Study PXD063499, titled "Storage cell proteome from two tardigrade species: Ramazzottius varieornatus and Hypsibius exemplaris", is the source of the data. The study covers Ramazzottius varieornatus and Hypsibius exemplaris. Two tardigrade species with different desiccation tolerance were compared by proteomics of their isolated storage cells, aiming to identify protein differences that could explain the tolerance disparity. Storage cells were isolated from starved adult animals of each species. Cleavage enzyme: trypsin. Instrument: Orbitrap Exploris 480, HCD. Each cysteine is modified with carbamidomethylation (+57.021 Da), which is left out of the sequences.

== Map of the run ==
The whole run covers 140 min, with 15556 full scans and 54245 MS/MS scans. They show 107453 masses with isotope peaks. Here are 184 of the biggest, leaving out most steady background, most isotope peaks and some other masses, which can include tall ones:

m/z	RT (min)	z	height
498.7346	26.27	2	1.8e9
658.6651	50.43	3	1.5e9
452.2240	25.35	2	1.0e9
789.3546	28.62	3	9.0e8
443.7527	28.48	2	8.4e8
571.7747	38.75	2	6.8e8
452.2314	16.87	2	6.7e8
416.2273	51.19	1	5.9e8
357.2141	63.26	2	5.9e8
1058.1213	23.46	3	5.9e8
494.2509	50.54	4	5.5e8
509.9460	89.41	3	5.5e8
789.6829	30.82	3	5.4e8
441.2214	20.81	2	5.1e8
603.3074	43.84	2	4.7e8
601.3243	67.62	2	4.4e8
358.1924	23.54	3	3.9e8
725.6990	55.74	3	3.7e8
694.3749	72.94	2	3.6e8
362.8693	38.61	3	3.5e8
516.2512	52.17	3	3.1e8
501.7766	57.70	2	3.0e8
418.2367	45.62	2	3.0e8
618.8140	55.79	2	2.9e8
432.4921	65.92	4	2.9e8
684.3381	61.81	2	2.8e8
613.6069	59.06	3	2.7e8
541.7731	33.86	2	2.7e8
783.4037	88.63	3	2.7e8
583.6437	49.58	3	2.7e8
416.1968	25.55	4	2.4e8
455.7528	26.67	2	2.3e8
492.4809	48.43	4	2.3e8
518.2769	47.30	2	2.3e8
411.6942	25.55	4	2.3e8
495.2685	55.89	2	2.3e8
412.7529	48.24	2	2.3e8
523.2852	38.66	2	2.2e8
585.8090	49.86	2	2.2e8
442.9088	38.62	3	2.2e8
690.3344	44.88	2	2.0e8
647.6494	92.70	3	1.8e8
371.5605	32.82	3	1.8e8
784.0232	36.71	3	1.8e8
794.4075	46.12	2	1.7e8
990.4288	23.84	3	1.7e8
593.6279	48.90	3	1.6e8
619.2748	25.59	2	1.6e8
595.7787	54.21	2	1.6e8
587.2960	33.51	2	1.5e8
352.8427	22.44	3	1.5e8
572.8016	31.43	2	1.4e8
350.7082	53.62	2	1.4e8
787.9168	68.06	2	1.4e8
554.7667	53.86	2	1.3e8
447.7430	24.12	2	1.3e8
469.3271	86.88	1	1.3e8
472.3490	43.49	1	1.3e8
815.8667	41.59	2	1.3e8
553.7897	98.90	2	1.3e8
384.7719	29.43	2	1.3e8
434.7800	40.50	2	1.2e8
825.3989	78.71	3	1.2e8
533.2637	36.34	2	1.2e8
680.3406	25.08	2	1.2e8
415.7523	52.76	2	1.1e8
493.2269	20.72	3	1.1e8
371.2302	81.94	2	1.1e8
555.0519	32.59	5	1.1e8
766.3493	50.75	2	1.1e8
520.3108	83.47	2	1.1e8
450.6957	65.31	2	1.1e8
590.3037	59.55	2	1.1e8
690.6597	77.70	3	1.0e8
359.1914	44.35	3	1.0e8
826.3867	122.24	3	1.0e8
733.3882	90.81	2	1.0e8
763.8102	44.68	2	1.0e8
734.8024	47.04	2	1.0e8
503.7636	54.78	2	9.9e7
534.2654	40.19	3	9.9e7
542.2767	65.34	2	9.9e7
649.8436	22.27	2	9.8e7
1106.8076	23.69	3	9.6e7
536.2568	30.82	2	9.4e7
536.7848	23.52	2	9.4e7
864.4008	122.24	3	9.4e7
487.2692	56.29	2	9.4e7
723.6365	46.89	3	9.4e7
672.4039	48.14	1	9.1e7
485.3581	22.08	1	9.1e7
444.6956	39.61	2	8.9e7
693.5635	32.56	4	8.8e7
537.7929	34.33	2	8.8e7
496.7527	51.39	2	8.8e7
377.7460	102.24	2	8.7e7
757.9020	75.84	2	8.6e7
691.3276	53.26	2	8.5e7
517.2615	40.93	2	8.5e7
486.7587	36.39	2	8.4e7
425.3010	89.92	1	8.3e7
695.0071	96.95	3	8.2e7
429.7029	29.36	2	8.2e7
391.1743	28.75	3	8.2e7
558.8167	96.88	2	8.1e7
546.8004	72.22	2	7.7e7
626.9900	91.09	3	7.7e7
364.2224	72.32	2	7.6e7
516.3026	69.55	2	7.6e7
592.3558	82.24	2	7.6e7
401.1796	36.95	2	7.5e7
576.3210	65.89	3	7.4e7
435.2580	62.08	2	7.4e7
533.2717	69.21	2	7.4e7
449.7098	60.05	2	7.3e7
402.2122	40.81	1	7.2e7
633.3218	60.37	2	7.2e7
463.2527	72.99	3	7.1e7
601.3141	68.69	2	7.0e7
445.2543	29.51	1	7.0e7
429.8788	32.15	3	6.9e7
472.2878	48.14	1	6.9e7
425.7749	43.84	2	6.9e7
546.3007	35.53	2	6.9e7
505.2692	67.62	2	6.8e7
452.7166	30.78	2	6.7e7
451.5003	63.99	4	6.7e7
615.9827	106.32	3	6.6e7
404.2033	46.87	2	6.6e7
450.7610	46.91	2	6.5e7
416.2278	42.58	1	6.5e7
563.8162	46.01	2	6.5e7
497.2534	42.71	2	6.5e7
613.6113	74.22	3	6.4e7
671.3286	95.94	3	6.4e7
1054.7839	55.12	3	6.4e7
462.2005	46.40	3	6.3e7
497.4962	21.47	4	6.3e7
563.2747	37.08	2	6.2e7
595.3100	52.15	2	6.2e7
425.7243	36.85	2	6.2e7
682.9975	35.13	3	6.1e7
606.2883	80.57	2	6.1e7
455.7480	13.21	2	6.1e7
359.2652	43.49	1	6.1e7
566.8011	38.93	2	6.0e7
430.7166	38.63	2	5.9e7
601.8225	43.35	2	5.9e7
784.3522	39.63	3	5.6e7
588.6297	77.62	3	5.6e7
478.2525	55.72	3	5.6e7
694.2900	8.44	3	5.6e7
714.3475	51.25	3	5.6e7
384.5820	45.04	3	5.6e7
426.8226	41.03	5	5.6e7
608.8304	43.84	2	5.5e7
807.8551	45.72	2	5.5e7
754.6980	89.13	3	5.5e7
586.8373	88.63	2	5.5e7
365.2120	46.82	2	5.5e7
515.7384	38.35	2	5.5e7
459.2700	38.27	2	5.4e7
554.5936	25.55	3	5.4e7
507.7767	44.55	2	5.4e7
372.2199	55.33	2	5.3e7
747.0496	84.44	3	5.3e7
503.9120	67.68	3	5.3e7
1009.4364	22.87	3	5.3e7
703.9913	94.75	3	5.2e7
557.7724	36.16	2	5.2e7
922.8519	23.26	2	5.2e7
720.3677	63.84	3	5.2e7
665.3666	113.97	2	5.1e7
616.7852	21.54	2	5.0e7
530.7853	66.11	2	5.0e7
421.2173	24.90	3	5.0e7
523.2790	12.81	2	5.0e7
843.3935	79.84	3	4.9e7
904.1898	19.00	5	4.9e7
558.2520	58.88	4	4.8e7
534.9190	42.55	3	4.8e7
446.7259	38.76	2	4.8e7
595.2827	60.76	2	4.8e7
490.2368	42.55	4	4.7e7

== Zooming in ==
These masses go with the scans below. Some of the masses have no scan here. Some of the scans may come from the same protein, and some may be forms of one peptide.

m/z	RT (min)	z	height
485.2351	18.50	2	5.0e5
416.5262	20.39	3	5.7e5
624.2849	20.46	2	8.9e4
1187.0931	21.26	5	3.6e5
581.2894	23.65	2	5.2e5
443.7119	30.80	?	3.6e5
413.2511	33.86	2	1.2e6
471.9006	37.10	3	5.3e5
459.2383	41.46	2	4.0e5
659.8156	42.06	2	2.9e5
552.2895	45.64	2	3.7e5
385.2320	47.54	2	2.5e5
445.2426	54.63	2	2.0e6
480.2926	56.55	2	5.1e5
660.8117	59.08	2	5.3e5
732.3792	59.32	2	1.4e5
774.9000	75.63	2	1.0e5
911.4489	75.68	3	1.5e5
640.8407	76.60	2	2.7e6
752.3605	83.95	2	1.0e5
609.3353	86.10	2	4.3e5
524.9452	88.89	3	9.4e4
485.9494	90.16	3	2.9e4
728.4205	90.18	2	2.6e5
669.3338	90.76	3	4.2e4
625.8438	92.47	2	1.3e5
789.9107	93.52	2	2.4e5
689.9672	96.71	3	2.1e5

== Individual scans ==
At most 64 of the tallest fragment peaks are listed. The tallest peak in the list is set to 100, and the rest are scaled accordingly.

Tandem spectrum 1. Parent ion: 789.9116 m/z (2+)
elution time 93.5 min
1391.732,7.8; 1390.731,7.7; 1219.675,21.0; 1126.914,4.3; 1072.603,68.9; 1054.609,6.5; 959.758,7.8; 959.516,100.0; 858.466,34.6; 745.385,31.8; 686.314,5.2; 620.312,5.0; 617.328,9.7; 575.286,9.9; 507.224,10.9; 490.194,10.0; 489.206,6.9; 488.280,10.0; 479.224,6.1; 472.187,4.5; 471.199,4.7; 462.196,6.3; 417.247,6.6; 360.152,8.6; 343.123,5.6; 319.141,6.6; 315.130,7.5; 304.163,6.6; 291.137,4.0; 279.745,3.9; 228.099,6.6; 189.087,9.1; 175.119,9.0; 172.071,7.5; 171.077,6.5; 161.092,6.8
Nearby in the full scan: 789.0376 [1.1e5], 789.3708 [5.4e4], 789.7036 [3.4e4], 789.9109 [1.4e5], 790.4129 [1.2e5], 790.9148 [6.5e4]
Plausible peptides: {"STGNFLTLQEAIER": 0.99}
Fragment matches: 161.092 is a2 | 171.077 is b2-H2O | 172.071 is internal-GN | 175.119 is y1 | 189.087 is b2 | 228.099 is b3-H2O | 304.163 is y2 | 319.141 is internal-GNF | 343.123 is b4-NH3 | 360.152 is b4 | 417.247 is y3 | 479.224 is a5 | 488.280 is y4 | 489.206 is b5-H2O | 490.194 is b5-NH3 | 507.224 is b5 | 617.328 is y5 | 620.312 is b6 | 745.385 is y6 | 858.466 is y7 | 959.516 is y8 | 1054.609 is y9-H2O | 1072.603 is y9 | 1219.675 is y10 | 1390.731 is y12 | 1391.732 is y12+i

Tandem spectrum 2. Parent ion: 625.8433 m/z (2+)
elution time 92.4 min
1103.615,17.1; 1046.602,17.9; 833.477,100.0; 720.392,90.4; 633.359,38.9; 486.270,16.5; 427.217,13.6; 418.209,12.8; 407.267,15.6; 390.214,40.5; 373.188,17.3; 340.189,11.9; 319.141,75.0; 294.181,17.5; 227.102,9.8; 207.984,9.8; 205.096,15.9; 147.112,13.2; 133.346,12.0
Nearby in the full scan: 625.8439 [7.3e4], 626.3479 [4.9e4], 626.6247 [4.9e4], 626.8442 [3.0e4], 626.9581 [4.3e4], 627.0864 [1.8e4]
Plausible peptides: {"FGNVISPELFK": 0.99}
Fragment matches: 147.112 is y1 | 205.096 is b2 | 227.102 is internal-PE | 294.181 is y2 | 319.141 is b3 | 340.189 is internal-PEL | 390.214 is a4 | 407.267 is y3 | 418.209 is b4 | 427.217 is internal-ISPE | 633.359 is y5 | 720.392 is y6 | 833.477 is y7 | 1046.602 is y9 | 1103.615 is y10

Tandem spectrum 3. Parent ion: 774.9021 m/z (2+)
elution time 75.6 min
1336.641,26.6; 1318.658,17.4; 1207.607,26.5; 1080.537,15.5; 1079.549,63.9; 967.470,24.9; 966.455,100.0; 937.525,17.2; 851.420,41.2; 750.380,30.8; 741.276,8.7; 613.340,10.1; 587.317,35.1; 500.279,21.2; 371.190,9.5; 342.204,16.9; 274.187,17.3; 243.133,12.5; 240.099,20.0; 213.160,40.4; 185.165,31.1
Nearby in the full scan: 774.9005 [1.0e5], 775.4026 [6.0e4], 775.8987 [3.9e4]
Plausible peptides: {"VLEQLDTYSPEVR": 0.99}
Fragment matches: 185.165 is a2 | 213.160 is b2 | 243.133 is internal-LE | 274.187 is y2 | 342.204 is b3 | 371.190 is internal-LEQ | 500.279 is y4 | 587.317 is y5 | 750.380 is y6 | 851.420 is y7 | 966.455 is y8 | 1079.549 is y9 | 1207.607 is y10 | 1336.641 is y11

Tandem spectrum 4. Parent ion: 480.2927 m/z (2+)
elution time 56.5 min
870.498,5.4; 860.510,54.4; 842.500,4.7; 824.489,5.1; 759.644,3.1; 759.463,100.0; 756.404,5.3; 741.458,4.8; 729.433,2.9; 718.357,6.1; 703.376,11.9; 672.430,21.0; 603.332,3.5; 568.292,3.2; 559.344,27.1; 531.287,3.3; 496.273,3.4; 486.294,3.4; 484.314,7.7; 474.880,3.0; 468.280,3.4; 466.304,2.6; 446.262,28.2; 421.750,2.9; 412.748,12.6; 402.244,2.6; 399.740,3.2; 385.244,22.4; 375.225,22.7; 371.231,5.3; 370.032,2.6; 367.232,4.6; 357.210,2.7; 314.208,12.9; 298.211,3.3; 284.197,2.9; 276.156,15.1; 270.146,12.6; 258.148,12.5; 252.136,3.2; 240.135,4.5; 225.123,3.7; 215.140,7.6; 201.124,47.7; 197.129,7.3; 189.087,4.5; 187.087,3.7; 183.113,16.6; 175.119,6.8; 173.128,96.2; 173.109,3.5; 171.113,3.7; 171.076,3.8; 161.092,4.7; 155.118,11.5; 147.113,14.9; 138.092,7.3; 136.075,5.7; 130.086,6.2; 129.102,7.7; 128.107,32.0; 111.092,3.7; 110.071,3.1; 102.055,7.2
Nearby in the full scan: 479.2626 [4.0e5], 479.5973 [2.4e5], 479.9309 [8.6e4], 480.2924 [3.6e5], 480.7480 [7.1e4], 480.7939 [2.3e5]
Plausible peptides: {"VTSLLAVEK": 0.99}
Fragment matches: 102.055 is imm. E | 129.102 is y1-H2O | 130.086 is y1-NH3 | 147.113 is y1 | 161.092 is internal-TS-CO | 171.076 is internal-TS-H2O | 171.113 is internal-AV | 173.128 is a2 | 183.113 is b2-H2O | 189.087 is internal-TS | 201.124 is b2 | 258.148 is y2-H2O | 270.146 is b3-H2O | 276.156 is y2 | 284.197 is internal-LAV | 298.211 is internal-LLA | 314.208 is internal-SLL | 357.210 is y3-H2O | 371.231 is y7-H2O²⁺ | 375.225 is y3 | 385.244 is internal-SLLA | 421.750 is y8-H2O²⁺ | 446.262 is y4 | 559.344 is y5 | 672.430 is y6 | 741.458 is y7-H2O | 759.463 is y7 | 842.500 is y8-H2O | 860.510 is y8

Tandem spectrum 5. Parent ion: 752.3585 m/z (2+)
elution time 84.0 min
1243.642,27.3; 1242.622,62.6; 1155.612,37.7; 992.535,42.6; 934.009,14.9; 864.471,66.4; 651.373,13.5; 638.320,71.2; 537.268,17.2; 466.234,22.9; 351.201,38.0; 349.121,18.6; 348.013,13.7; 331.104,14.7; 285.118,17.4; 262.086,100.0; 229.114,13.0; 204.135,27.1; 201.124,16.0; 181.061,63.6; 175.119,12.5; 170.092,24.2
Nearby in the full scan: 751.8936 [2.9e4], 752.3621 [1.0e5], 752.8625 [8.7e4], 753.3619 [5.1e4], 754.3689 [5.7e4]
Plausible peptides: {"NM[+15.9949]SYQLITADFGK": 0.99}
Fragment matches: 204.135 is y2 | 262.086 is b2 | 285.118 is b3-CH4SO | 331.104 is b3-H2O | 349.121 is b3 | 351.201 is y3 | 466.234 is y4 | 537.268 is y5 | 638.320 is y6 | 864.471 is y8 | 992.535 is y9 | 1155.612 is y10 | 1242.622 is y11

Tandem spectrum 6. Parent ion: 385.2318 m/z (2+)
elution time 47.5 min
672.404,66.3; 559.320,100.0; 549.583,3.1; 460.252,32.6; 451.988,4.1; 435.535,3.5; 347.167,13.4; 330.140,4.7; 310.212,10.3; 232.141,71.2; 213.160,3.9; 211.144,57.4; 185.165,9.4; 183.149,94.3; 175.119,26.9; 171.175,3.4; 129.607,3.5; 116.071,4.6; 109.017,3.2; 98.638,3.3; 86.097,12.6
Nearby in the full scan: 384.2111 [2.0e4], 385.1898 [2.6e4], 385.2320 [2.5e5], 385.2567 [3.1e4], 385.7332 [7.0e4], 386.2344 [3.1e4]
Plausible peptides: {"PIVIDGR": 0.50, "PLVLDGR": 0.50}
Fragment matches (first sequence): 86.097 is imm. L/I | 175.119 is y1 | 183.149 is a2 | 185.165 is internal-IV-CO | 211.144 is b2 | 213.160 is internal-IV | 232.141 is y2 | 310.212 is b3 | 330.140 is y3-NH3 | 347.167 is y3 | 460.252 is y4 | 559.320 is y5 | 672.404 is y6

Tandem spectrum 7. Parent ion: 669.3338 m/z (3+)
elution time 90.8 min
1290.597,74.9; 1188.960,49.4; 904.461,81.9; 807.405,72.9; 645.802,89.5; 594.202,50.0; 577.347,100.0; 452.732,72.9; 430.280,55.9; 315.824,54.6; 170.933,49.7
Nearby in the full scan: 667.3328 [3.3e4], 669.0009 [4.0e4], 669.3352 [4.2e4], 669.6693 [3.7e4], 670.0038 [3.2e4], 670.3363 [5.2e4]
Plausible peptides: {"GTGIVTSVPSDSPDDFAALR isolated at M+1": 0.90}
Fragment matches: 430.280 is y4 | 452.732 is y8²⁺ | 577.347 is y5 | 645.802 is y12²⁺ | 807.405 is y7 | 904.461 is y8 | 1290.597 is y12

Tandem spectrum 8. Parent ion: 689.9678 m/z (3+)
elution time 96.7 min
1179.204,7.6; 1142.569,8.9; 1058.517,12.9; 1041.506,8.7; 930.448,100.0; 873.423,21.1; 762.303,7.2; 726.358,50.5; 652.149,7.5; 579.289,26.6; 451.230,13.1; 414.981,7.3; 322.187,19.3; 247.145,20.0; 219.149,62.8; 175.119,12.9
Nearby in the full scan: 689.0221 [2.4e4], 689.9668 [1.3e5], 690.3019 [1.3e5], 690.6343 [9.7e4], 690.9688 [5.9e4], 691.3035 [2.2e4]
Plausible peptides: {"FVDNNDGM[+15.9949]TQGFFQEFR": 0.99}
Fragment matches: 175.119 is y1 | 219.149 is a2 | 247.145 is b2 | 322.187 is y2 | 451.230 is y3 | 579.289 is y4 | 726.358 is y5 | 762.303 is b7 | 873.423 is y6 | 930.448 is y7 | 1058.517 is y8

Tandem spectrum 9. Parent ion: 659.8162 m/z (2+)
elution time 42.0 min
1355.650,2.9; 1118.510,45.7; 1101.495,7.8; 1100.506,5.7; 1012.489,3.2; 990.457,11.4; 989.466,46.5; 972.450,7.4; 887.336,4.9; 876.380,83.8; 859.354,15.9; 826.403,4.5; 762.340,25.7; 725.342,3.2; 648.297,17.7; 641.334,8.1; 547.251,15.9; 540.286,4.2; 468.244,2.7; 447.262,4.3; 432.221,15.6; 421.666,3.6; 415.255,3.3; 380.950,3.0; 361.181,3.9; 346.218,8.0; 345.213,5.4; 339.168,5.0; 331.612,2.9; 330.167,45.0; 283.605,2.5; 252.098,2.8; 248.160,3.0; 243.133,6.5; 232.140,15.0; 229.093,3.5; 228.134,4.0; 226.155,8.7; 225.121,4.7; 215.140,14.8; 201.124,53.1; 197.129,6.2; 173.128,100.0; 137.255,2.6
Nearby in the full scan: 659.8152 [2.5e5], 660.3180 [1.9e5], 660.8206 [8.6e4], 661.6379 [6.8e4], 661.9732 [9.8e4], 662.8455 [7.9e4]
Plausible peptides: {"TVEINNTDAEGR": 0.85, "anything else": 0.15}
Fragment matches: 173.128 is a2 | 201.124 is b2 | 215.140 is internal-EI-CO | 228.134 is internal-IN | 229.093 is internal-NN | 232.140 is y2 | 243.133 is internal-EI | 330.167 is b3 | 361.181 is y3 | 432.221 is y4 | 547.251 is y5 | 648.297 is y6 | 762.340 is y7 | 859.354 is y8-NH3 | 876.380 is y8 | 989.466 is y9 | 1100.506 is y10-H2O | 1118.510 is y10

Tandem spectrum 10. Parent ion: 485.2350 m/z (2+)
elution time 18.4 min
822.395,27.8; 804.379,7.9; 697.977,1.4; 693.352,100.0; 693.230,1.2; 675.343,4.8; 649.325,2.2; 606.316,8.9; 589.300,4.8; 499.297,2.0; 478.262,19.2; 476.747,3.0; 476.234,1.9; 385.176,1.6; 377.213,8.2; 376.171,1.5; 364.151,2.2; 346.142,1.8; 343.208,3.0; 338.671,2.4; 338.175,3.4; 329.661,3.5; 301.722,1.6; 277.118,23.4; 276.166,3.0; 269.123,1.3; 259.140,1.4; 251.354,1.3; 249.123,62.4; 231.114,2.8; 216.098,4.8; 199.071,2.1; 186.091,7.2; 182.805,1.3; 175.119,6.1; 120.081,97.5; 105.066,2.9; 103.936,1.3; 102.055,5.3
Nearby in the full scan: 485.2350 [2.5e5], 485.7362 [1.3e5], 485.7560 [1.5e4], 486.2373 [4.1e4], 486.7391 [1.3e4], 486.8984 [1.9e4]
Plausible peptides: {"FESQTTTR": 0.99}
Fragment matches: 102.055 is imm. E | 120.081 is imm. F | 175.119 is y1 | 216.098 is internal-SQ | 249.123 is a2 | 259.140 is y2-NH3 | 276.166 is y2 | 277.118 is b2 | 338.175 is y6-H2O²⁺ | 338.671 is y6-NH3²⁺ | 346.142 is b3-H2O | 364.151 is b3 | 377.213 is y3 | 476.234 is parent-H2O²⁺ | 478.262 is y4 | 589.300 is y5-NH3 | 606.316 is y5 | 675.343 is y6-H2O | 693.352 is y6 | 804.379 is y7-H2O | 822.395 is y7

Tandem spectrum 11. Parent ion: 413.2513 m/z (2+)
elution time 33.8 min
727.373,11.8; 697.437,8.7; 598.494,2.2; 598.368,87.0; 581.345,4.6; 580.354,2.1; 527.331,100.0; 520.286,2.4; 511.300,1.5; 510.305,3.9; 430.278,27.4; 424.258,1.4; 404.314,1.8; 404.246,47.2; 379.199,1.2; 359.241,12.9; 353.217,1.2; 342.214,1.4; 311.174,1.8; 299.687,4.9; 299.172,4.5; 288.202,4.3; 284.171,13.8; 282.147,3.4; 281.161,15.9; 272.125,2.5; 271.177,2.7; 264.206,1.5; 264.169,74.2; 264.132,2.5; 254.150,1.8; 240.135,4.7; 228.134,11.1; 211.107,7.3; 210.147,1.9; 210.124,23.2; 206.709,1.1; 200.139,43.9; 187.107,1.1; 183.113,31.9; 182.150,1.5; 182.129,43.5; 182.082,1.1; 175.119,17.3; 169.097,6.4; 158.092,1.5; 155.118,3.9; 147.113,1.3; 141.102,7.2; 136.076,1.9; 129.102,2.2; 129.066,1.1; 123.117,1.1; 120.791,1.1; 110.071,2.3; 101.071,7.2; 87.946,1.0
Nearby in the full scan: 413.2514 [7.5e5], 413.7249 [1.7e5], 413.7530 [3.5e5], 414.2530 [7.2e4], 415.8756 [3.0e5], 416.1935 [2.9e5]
Plausible peptides: {"QVAPAALR": 0.99}
Fragment matches: 101.071 is a1 | 141.102 is internal-AP-CO | 158.092 is y1-NH3 | 169.097 is internal-AP | 175.119 is y1 | 200.139 is a2 | 210.124 is b2-H2O | 211.107 is b2-NH3 | 228.134 is b2 | 240.135 is internal-APA | 264.169 is y5²⁺ | 271.177 is a3 | 281.161 is b3-H2O | 282.147 is b3-NH3 | 288.202 is y2 | 299.172 is b3 | 299.687 is y6²⁺ | 311.174 is internal-APAA | 342.214 is y3-NH3 | 353.217 is internal-PAAL | 359.241 is y3 | 379.199 is b4-NH3 | 404.246 is parent-H2O²⁺ | 430.278 is y4 | 510.305 is y5-NH3 | 520.286 is b6-H2O | 527.331 is y5 | 581.345 is y6-NH3 | 598.368 is y6 | 697.437 is y7

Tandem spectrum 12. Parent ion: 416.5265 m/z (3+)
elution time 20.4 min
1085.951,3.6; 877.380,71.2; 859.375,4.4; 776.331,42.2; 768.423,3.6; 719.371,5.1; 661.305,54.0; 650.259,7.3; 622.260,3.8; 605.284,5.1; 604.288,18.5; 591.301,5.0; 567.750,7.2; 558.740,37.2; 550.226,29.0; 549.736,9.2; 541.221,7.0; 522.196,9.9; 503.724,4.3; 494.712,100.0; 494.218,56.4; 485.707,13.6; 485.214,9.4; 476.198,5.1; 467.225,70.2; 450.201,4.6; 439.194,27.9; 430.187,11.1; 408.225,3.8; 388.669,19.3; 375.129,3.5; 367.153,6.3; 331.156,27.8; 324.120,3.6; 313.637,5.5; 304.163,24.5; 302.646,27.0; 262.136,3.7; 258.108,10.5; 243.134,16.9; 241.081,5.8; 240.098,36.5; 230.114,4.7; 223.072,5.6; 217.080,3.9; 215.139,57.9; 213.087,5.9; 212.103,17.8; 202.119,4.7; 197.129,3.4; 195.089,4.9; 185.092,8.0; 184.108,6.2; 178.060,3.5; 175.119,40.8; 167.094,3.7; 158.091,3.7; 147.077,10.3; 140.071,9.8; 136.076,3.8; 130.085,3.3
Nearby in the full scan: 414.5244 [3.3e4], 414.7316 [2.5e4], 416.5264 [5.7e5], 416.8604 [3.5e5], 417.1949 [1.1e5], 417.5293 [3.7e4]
Plausible peptides: {"IEQTDGHYER": 0.99}
Fragment matches: 136.076 is imm. Y | 158.091 is y1-NH3 | 167.094 is internal-GH-CO | 175.119 is y1 | 195.089 is internal-GH | 202.119 is internal-QT-CO | 212.103 is internal-QT-H2O | 215.139 is a2 | 217.080 is internal-TD | 230.114 is internal-QT | 240.098 is internal-EQ-H2O | 243.134 is b2 | 258.108 is internal-EQ | 302.646 is y4²⁺ | 304.163 is y2 | 331.156 is y5²⁺ | 388.669 is y6²⁺ | 430.187 is y7-H2O²⁺ | 439.194 is y7²⁺ | 450.201 is y3-NH3 | 467.225 is y3 | 494.218 is y8-H2O²⁺ | 494.712 is y8-NH3²⁺ | 558.740 is y9-H2O²⁺ | 567.750 is y9²⁺ | 604.288 is y4 | 661.305 is y5 | 776.331 is y6 | 859.375 is y7-H2O | 877.380 is y7

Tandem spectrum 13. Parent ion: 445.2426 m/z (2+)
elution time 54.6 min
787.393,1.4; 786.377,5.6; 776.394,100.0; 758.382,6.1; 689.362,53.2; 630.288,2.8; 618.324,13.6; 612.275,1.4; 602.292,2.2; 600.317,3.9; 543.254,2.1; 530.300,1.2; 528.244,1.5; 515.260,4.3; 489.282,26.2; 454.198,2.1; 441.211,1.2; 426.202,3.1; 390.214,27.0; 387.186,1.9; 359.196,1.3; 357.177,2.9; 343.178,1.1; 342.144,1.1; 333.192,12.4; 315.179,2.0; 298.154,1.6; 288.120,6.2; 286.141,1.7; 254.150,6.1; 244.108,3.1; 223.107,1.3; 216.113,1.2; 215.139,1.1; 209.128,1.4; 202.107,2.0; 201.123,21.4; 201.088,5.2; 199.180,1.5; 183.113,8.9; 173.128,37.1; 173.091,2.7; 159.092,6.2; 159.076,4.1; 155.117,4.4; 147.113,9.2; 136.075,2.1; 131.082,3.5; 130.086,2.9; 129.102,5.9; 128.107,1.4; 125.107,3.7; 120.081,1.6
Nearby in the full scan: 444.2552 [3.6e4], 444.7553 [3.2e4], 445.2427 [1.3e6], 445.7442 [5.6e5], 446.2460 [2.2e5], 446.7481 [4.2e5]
Plausible peptides: {"LSAEVGWK": 0.99}
Fragment matches: 129.102 is y1-H2O | 130.086 is y1-NH3 | 131.082 is internal-SA-CO | 147.113 is y1 | 159.076 is internal-SA | 159.092 is imm. W | 173.091 is internal-AE-CO | 173.128 is a2 | 183.113 is b2-H2O | 201.088 is internal-AE | 201.123 is b2 | 216.113 is internal-GW-CO | 244.108 is internal-GW | 254.150 is b3-H2O | 286.141 is internal-EVG | 288.120 is internal-SAE | 315.179 is y2-H2O | 333.192 is y2 | 343.178 is internal-VGW | 357.177 is internal-AEVG | 387.186 is internal-SAEV | 390.214 is y3 | 489.282 is y4 | 600.317 is y5-H2O | 618.324 is y5 | 689.362 is y6 | 758.382 is y7-H2O | 776.394 is y7

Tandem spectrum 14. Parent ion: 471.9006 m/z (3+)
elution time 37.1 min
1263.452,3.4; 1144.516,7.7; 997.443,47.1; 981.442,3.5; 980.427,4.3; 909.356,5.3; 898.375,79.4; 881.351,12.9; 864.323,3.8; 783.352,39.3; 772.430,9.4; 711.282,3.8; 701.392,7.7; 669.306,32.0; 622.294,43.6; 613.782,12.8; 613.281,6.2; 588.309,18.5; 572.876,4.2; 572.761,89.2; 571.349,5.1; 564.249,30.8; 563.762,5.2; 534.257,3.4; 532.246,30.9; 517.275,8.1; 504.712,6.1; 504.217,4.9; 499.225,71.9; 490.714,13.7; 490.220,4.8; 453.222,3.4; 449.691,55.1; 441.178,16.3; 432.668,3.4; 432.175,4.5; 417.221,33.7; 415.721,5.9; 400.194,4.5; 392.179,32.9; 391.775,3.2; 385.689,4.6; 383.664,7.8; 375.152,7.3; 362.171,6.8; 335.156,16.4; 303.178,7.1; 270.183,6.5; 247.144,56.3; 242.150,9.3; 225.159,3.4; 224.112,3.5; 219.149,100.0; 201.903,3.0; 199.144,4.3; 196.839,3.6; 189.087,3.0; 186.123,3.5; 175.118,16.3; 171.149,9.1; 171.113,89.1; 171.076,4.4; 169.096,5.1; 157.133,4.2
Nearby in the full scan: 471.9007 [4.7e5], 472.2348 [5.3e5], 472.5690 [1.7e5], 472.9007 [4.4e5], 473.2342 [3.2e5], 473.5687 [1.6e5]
Plausible peptides: {"AVVFVDNHDNQR": 0.99}
Fragment matches: 171.113 is b2 | 171.149 is internal-VV-CO | 175.118 is y1 | 199.144 is internal-VV | 219.149 is internal-VF-CO | 247.144 is internal-VF | 270.183 is b3 | 303.178 is y2 | 335.156 is y5²⁺ | 362.171 is internal-FVD | 383.664 is y6-NH3²⁺ | 392.179 is y6²⁺ | 400.194 is y3-NH3 | 417.221 is y3 | 441.178 is y7-NH3²⁺ | 449.691 is y7²⁺ | 490.220 is y8-H2O²⁺ | 490.714 is y8-NH3²⁺ | 499.225 is y8²⁺ | 532.246 is y4 | 564.249 is y9-NH3²⁺ | 572.761 is y9²⁺ | 613.782 is y10-NH3²⁺ | 622.294 is y10²⁺ | 669.306 is y5 | 783.352 is y6 | 881.351 is y7-NH3 | 898.375 is y7 | 980.427 is y8-NH3 | 997.443 is y8 | 1144.516 is y9

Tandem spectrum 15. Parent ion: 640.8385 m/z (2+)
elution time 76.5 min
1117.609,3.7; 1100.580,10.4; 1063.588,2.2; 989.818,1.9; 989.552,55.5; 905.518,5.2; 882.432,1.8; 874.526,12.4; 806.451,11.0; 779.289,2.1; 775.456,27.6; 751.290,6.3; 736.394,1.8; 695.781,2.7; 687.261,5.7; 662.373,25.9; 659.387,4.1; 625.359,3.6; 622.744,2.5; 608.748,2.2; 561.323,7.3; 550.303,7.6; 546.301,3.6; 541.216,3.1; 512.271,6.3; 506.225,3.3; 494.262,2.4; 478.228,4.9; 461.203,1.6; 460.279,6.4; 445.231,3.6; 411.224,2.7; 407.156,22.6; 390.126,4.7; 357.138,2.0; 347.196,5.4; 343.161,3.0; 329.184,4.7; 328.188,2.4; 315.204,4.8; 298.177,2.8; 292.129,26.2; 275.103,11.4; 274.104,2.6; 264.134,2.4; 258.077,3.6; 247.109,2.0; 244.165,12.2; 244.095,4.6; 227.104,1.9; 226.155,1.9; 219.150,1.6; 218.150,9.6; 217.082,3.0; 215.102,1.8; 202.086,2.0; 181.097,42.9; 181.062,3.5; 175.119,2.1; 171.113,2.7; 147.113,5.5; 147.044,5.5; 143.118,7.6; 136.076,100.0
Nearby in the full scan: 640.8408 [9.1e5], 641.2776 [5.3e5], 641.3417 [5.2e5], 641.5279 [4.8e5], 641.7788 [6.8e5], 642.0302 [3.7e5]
Plausible peptides: {"YQDVITTLEAK": 0.99}
Fragment matches: 136.076 is imm. Y | 147.113 is y1 | 215.102 is internal-DV | 218.150 is y2 | 244.095 is internal-QD | 264.134 is a2 | 275.103 is b2-NH3 | 292.129 is b2 | 328.188 is internal-DVI | 329.184 is y3-H2O | 343.161 is internal-QDV | 347.196 is y3 | 390.126 is b3-NH3 | 407.156 is b3 | 445.231 is internal-TTLE | 460.279 is y4 | 478.228 is a4 | 506.225 is b4 | 550.303 is y10-H2O²⁺ | 561.323 is y5 | 662.373 is y6 | 775.456 is y7 | 874.526 is y8 | 989.552 is y9 | 1100.580 is y10-NH3 | 1117.609 is y10

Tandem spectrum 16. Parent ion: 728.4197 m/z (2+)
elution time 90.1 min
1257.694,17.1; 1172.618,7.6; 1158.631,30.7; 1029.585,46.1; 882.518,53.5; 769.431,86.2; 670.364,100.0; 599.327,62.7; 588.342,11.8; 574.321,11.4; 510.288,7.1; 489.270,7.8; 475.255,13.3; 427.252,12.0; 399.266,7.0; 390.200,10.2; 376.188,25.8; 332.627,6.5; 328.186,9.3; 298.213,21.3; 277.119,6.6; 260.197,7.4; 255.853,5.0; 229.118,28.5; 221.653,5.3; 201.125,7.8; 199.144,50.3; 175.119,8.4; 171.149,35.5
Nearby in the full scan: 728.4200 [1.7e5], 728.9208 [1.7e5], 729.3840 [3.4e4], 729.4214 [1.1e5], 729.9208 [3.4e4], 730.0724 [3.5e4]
Plausible peptides: {"VVVEFLVAPNAAAR": 0.99}
Fragment matches: 171.149 is a2 | 175.119 is y1 | 199.144 is b2 | 201.125 is internal-VE-CO | 229.118 is internal-VE | 277.119 is internal-EF | 298.213 is b3 | 328.186 is internal-VVE | 376.188 is internal-VEF | 390.200 is internal-EFL | 427.252 is b4 | 475.255 is internal-VVEF | 489.270 is internal-VEFL | 574.321 is b5 | 599.327 is y6 | 670.364 is y7 | 769.431 is y8 | 882.518 is y9 | 1029.585 is y10 | 1158.631 is y11 | 1257.694 is y12

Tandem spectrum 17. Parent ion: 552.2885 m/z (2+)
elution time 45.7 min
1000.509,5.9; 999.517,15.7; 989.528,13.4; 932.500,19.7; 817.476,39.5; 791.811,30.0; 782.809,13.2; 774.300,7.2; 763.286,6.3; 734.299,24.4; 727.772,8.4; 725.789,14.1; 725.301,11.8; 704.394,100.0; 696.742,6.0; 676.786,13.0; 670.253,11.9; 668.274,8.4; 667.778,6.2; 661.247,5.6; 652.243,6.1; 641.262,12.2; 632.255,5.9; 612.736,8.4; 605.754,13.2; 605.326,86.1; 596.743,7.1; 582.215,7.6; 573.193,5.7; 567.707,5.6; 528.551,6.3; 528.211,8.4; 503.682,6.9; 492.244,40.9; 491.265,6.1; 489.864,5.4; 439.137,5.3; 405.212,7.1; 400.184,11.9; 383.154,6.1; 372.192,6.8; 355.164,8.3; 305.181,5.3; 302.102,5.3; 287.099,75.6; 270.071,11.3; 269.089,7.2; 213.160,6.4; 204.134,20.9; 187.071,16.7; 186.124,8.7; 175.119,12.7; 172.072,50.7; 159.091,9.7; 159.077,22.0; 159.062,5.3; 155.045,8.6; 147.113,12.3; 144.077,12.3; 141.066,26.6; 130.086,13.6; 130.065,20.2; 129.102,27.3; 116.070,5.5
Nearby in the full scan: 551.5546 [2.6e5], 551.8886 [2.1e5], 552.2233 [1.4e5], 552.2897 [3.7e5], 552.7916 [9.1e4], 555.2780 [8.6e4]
Plausible peptides: {"NGDIVISTER": 0.99}
Fragment matches: 144.077 is a2 | 155.045 is b2-NH3 | 172.072 is b2 | 175.119 is y1 | 213.160 is internal-IV | 269.089 is b3-H2O | 270.071 is b3-NH3 | 287.099 is b3 | 383.154 is b4-NH3 | 400.184 is b4 | 405.212 is y3 | 492.244 is y4 | 605.326 is y5 | 704.394 is y6 | 817.476 is y7 | 932.500 is y8 | 989.528 is y9

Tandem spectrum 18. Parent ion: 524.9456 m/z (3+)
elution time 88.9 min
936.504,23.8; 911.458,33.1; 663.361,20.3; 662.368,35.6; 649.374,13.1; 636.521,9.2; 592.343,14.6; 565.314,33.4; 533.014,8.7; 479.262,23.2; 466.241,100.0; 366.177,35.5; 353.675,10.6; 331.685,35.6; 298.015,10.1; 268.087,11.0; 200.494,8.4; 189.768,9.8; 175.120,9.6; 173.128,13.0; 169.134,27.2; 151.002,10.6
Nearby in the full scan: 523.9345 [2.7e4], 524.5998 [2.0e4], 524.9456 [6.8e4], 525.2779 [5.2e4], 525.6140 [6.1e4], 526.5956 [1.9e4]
Plausible peptides: {"LDHLLGFDPVGYAR": 0.99}
Fragment matches: 175.120 is y1 | 331.685 is y6²⁺ | 366.177 is b3 | 466.241 is y4 | 479.262 is b4 | 565.314 is y5 | 592.343 is b5 | 649.374 is b6 | 662.368 is y6 | 911.458 is b8

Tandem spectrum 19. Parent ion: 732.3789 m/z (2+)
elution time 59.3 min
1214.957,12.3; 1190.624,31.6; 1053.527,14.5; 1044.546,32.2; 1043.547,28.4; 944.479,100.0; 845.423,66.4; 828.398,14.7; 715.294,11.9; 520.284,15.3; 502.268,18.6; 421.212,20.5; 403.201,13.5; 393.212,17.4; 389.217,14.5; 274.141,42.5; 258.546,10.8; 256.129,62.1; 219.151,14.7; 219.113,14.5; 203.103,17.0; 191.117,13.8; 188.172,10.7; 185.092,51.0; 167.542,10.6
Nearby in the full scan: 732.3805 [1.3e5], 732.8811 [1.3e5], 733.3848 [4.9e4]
Plausible peptides: {"TTAFVVINNDNQK": 0.99}
Fragment matches: 185.092 is b2-H2O | 191.117 is internal-AF-CO | 203.103 is b2 | 219.113 is internal-AF | 256.129 is b3-H2O | 274.141 is b3 | 389.217 is y3 | 403.201 is b4-H2O | 421.212 is b4 | 502.268 is b5-H2O | 520.284 is b5 | 715.294 is y6-NH3 | 828.398 is y7-NH3 | 845.423 is y7 | 944.479 is y8 | 1043.547 is y9 | 1044.546 is y9+i | 1190.624 is y10

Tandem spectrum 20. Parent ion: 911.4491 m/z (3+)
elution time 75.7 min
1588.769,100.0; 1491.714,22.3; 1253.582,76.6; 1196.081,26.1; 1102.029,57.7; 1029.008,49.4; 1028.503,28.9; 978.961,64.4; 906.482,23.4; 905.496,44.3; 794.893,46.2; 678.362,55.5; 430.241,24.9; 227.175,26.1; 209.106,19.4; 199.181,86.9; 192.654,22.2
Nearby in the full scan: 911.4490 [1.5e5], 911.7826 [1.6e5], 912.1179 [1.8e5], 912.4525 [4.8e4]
Plausible peptides: {"LIDSTFVGSSHPAGSQNEGAVFTPTGR": 0.90}
Fragment matches: 199.181 is a2 | 227.175 is b2 | 430.241 is y4 | 678.362 is y6 | 794.893 is y16²⁺ | 905.496 is y9 | 978.961 is y20²⁺ | 1028.503 is y21²⁺ | 1029.008 is y21²⁺+i | 1102.029 is y22²⁺ | 1196.081 is y24²⁺ | 1253.582 is y25²⁺ | 1491.714 is y15 | 1588.769 is y16

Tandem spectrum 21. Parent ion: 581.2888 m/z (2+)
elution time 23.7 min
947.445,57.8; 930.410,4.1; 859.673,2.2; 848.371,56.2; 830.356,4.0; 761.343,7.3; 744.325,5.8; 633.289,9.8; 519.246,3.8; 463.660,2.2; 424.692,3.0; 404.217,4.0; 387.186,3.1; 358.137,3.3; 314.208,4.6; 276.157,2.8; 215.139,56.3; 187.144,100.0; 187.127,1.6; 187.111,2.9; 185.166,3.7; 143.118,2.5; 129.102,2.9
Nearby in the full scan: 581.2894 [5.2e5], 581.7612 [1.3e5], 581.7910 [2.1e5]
Plausible peptides: {"TLVSQNDQEK": 0.99}
Fragment matches: 129.102 is y1-H2O | 187.144 is a2 | 215.139 is b2 | 276.157 is y2 | 314.208 is b3 | 358.137 is internal-QND | 387.186 is y3-NH3 | 404.217 is y3 | 424.692 is y7²⁺ | 519.246 is y4 | 633.289 is y5 | 744.325 is y6-NH3 | 761.343 is y6 | 830.356 is y7-H2O | 848.371 is y7 | 930.410 is y8-NH3 | 947.445 is y8

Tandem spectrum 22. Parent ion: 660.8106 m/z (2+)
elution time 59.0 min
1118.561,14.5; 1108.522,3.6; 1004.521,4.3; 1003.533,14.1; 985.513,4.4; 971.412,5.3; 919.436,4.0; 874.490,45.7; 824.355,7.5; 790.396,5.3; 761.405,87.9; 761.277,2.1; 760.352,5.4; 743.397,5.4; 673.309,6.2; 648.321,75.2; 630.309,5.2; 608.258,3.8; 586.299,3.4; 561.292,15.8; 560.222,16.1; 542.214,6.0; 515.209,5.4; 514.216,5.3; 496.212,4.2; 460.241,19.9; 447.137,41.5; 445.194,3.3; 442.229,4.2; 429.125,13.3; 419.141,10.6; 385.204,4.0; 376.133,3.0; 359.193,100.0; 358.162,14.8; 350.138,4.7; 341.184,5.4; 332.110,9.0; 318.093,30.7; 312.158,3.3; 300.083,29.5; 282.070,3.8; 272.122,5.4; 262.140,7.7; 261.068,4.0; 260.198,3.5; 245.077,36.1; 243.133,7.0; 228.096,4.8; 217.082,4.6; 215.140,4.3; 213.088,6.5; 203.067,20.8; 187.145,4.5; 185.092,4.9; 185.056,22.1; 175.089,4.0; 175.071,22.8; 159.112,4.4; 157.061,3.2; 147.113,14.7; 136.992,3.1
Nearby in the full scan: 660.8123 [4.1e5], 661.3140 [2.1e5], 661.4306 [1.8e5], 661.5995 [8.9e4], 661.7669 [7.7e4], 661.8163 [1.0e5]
Plausible peptides: {"DSDELLSTTPDK": 0.99}
Fragment matches: 147.113 is y1 | 175.071 is a2 | 185.056 is b2-H2O | 185.092 is internal-PD-CO | 203.067 is b2 | 213.088 is internal-PD | 215.140 is internal-EL-CO | 217.082 is internal-DE-CO | 243.133 is internal-EL | 245.077 is internal-DE | 262.140 is y2 | 300.083 is b3-H2O | 318.093 is b3 | 332.110 is internal-SDE | 341.184 is y3-H2O | 358.162 is internal-DEL | 359.193 is y3 | 419.141 is a4 | 429.125 is b4-H2O | 442.229 is y4-H2O | 445.194 is internal-SDEL | 447.137 is b4 | 460.241 is y4 | 542.214 is b5-H2O | 560.222 is b5 | 561.292 is y5 | 630.309 is y6-H2O | 648.321 is y6 | 673.309 is b6 | 743.397 is y7-H2O | 761.405 is y7 | 874.490 is y8 | 985.513 is y9-H2O | 1003.533 is y9 | 1118.561 is y10

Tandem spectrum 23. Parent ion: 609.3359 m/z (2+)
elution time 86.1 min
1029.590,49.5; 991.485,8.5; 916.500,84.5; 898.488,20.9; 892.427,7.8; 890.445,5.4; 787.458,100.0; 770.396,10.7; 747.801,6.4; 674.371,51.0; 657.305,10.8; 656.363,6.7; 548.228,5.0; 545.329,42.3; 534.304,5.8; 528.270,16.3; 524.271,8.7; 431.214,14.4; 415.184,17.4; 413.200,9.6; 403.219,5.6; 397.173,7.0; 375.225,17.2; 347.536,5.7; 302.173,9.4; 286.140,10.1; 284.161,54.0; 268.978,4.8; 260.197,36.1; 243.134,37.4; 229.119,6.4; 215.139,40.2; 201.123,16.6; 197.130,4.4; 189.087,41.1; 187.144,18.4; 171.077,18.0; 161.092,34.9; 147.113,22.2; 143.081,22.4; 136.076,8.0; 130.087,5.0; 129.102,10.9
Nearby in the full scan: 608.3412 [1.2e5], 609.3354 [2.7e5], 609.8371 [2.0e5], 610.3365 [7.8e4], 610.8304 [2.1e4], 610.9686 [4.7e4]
Plausible peptides: {"STLELEGLDIK": 0.99}
Fragment matches: 129.102 is y1-H2O | 130.087 is y1-NH3 | 147.113 is y1 | 161.092 is a2 | 171.077 is b2-H2O | 187.144 is internal-TL-CO | 189.087 is b2 | 197.130 is internal-TL-H2O | 201.123 is internal-LD-CO | 215.139 is internal-TL | 229.119 is internal-LD | 243.134 is internal-LE | 260.197 is y2 | 284.161 is b3-H2O | 286.140 is internal-GLD | 302.173 is b3 | 375.225 is y3 | 403.219 is a4 | 413.200 is b4-H2O | 415.184 is internal-EGLD | 431.214 is b4 | 545.329 is y5 | 656.363 is y6-H2O | 674.371 is y6 | 787.458 is y7 | 898.488 is y8-H2O | 916.500 is y8 | 1029.590 is y9

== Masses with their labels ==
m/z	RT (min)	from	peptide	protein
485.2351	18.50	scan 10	FESQTTTR	Reticulon domain-containing protein (A0A1D1VJP9)
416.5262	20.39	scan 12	IEQTDGHYER	leucine--tRNA ligase (A0A1D1VUY7)
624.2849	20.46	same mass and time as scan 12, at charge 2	IEQTDGHYER	leucine--tRNA ligase (A0A1D1VUY7)
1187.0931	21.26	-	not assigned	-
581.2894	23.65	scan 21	TLVSQNDQEK	leucine--tRNA ligase (A0A1D1VUY7)
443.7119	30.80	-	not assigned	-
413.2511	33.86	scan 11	QVAPAALR	Large ribosomal subunit protein uL13 (A0A1D1VBK2)
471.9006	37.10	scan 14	AVVFVDNHDNQR	Alpha-amylase (A0A1D1VYC6)
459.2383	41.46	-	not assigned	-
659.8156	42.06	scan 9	TVEINNTDAEGR	-
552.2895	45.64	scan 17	NGDIVISTER	leucine--tRNA ligase (A0A1D1VUY7)
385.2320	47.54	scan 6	PIVIDGR (I or L uncertain)	Large ribosomal subunit protein uL13 (A0A1D1VBK2)
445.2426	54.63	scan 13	LSAEVGWK	Large ribosomal subunit protein uL13 (A0A1D1VBK2)
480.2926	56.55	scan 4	VTSLLAVEK	leucine--tRNA ligase (A0A1D1VUY7)
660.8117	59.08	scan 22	DSDELLSTTPDK	Cytosol aminopeptidase domain-containing protein (A0A1D1VCL1)
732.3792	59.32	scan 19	TTAFVVINNDNQK	Alpha-amylase (A0A1D1VYC6)
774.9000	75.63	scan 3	VLEQLDTYSPEVR	leucine--tRNA ligase (A0A1D1VUY7)
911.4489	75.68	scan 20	LIDSTFVGSSHPAGSQNEGAVFTPTGR	Reticulon domain-containing protein (A0A1D1VJP9)
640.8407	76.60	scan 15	YQDVITTLEAK	Large ribosomal subunit protein uL13 (A0A1D1VBK2)
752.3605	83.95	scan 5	NM[+15.9949]SYQLITADFGK	leucine--tRNA ligase (A0A1D1VUY7)
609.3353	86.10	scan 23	STLELEGLDIK	leucine--tRNA ligase (A0A1D1VUY7)
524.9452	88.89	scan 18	LDHLLGFDPVGYAR	Uncharacterized protein (A0A1D1W1X0)
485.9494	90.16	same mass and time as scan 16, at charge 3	VVVEFLVAPNAAAR	Cytosol aminopeptidase domain-containing protein (A0A1D1VCL1)
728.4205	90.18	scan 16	VVVEFLVAPNAAAR	Cytosol aminopeptidase domain-containing protein (A0A1D1VCL1)
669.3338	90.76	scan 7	GTGIVTSVPSDSPDDFAALR isolated at M+1	leucine--tRNA ligase (A0A1D1VUY7)
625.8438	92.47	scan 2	FGNVISPELFK	Cytosol aminopeptidase domain-containing protein (A0A1D1VCL1)
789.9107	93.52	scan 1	STGNFLTLQEAIER	leucine--tRNA ligase (A0A1D1VUY7)
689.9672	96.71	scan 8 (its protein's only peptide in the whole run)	FVDNNDGM[+15.9949]TQGFFQEFR	Uncharacterized protein (A0A1D1W7G0) (rests on one peptide)

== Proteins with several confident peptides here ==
- Scans 1, 3, 4, 5, 7, 12, 17, 21 and 23: 9 peptides of leucine--tRNA ligase (RvY_14392-1, A0A1D1VUY7). These scans cover residues 10-18, 324-333, 337-349, 395-414, 469-478, 565-577, 739-752, 822-831 and 1047-1057 of its 1094 residues.
- Scans 2, 16 and 22: 3 peptides of Cytosol aminopeptidase domain-containing protein (RvY_10397-1, A0A1D1VCL1). These scans cover residues 44-54, 157-168 and 179-192 of its 577 residues.
- Scans 6, 11, 13 and 15: 4 peptides of Large ribosomal subunit protein uL13 (RvY_09439-1, A0A1D1VBK2). These scans cover residues 7-13, 119-126 and 142-160 of its 203 residues.
- Scans 10 and 20: 2 peptides of Reticulon domain-containing protein (RvY_10185-1, A0A1D1VJP9). These scans cover residues 18-44 and 123-130 of its 428 residues.
- Scans 14 and 19: 2 peptides of Alpha-amylase (RvY_15491-1, A0A1D1VYC6). These scans cover residues 307-318 and 442-454 of its 515 residues.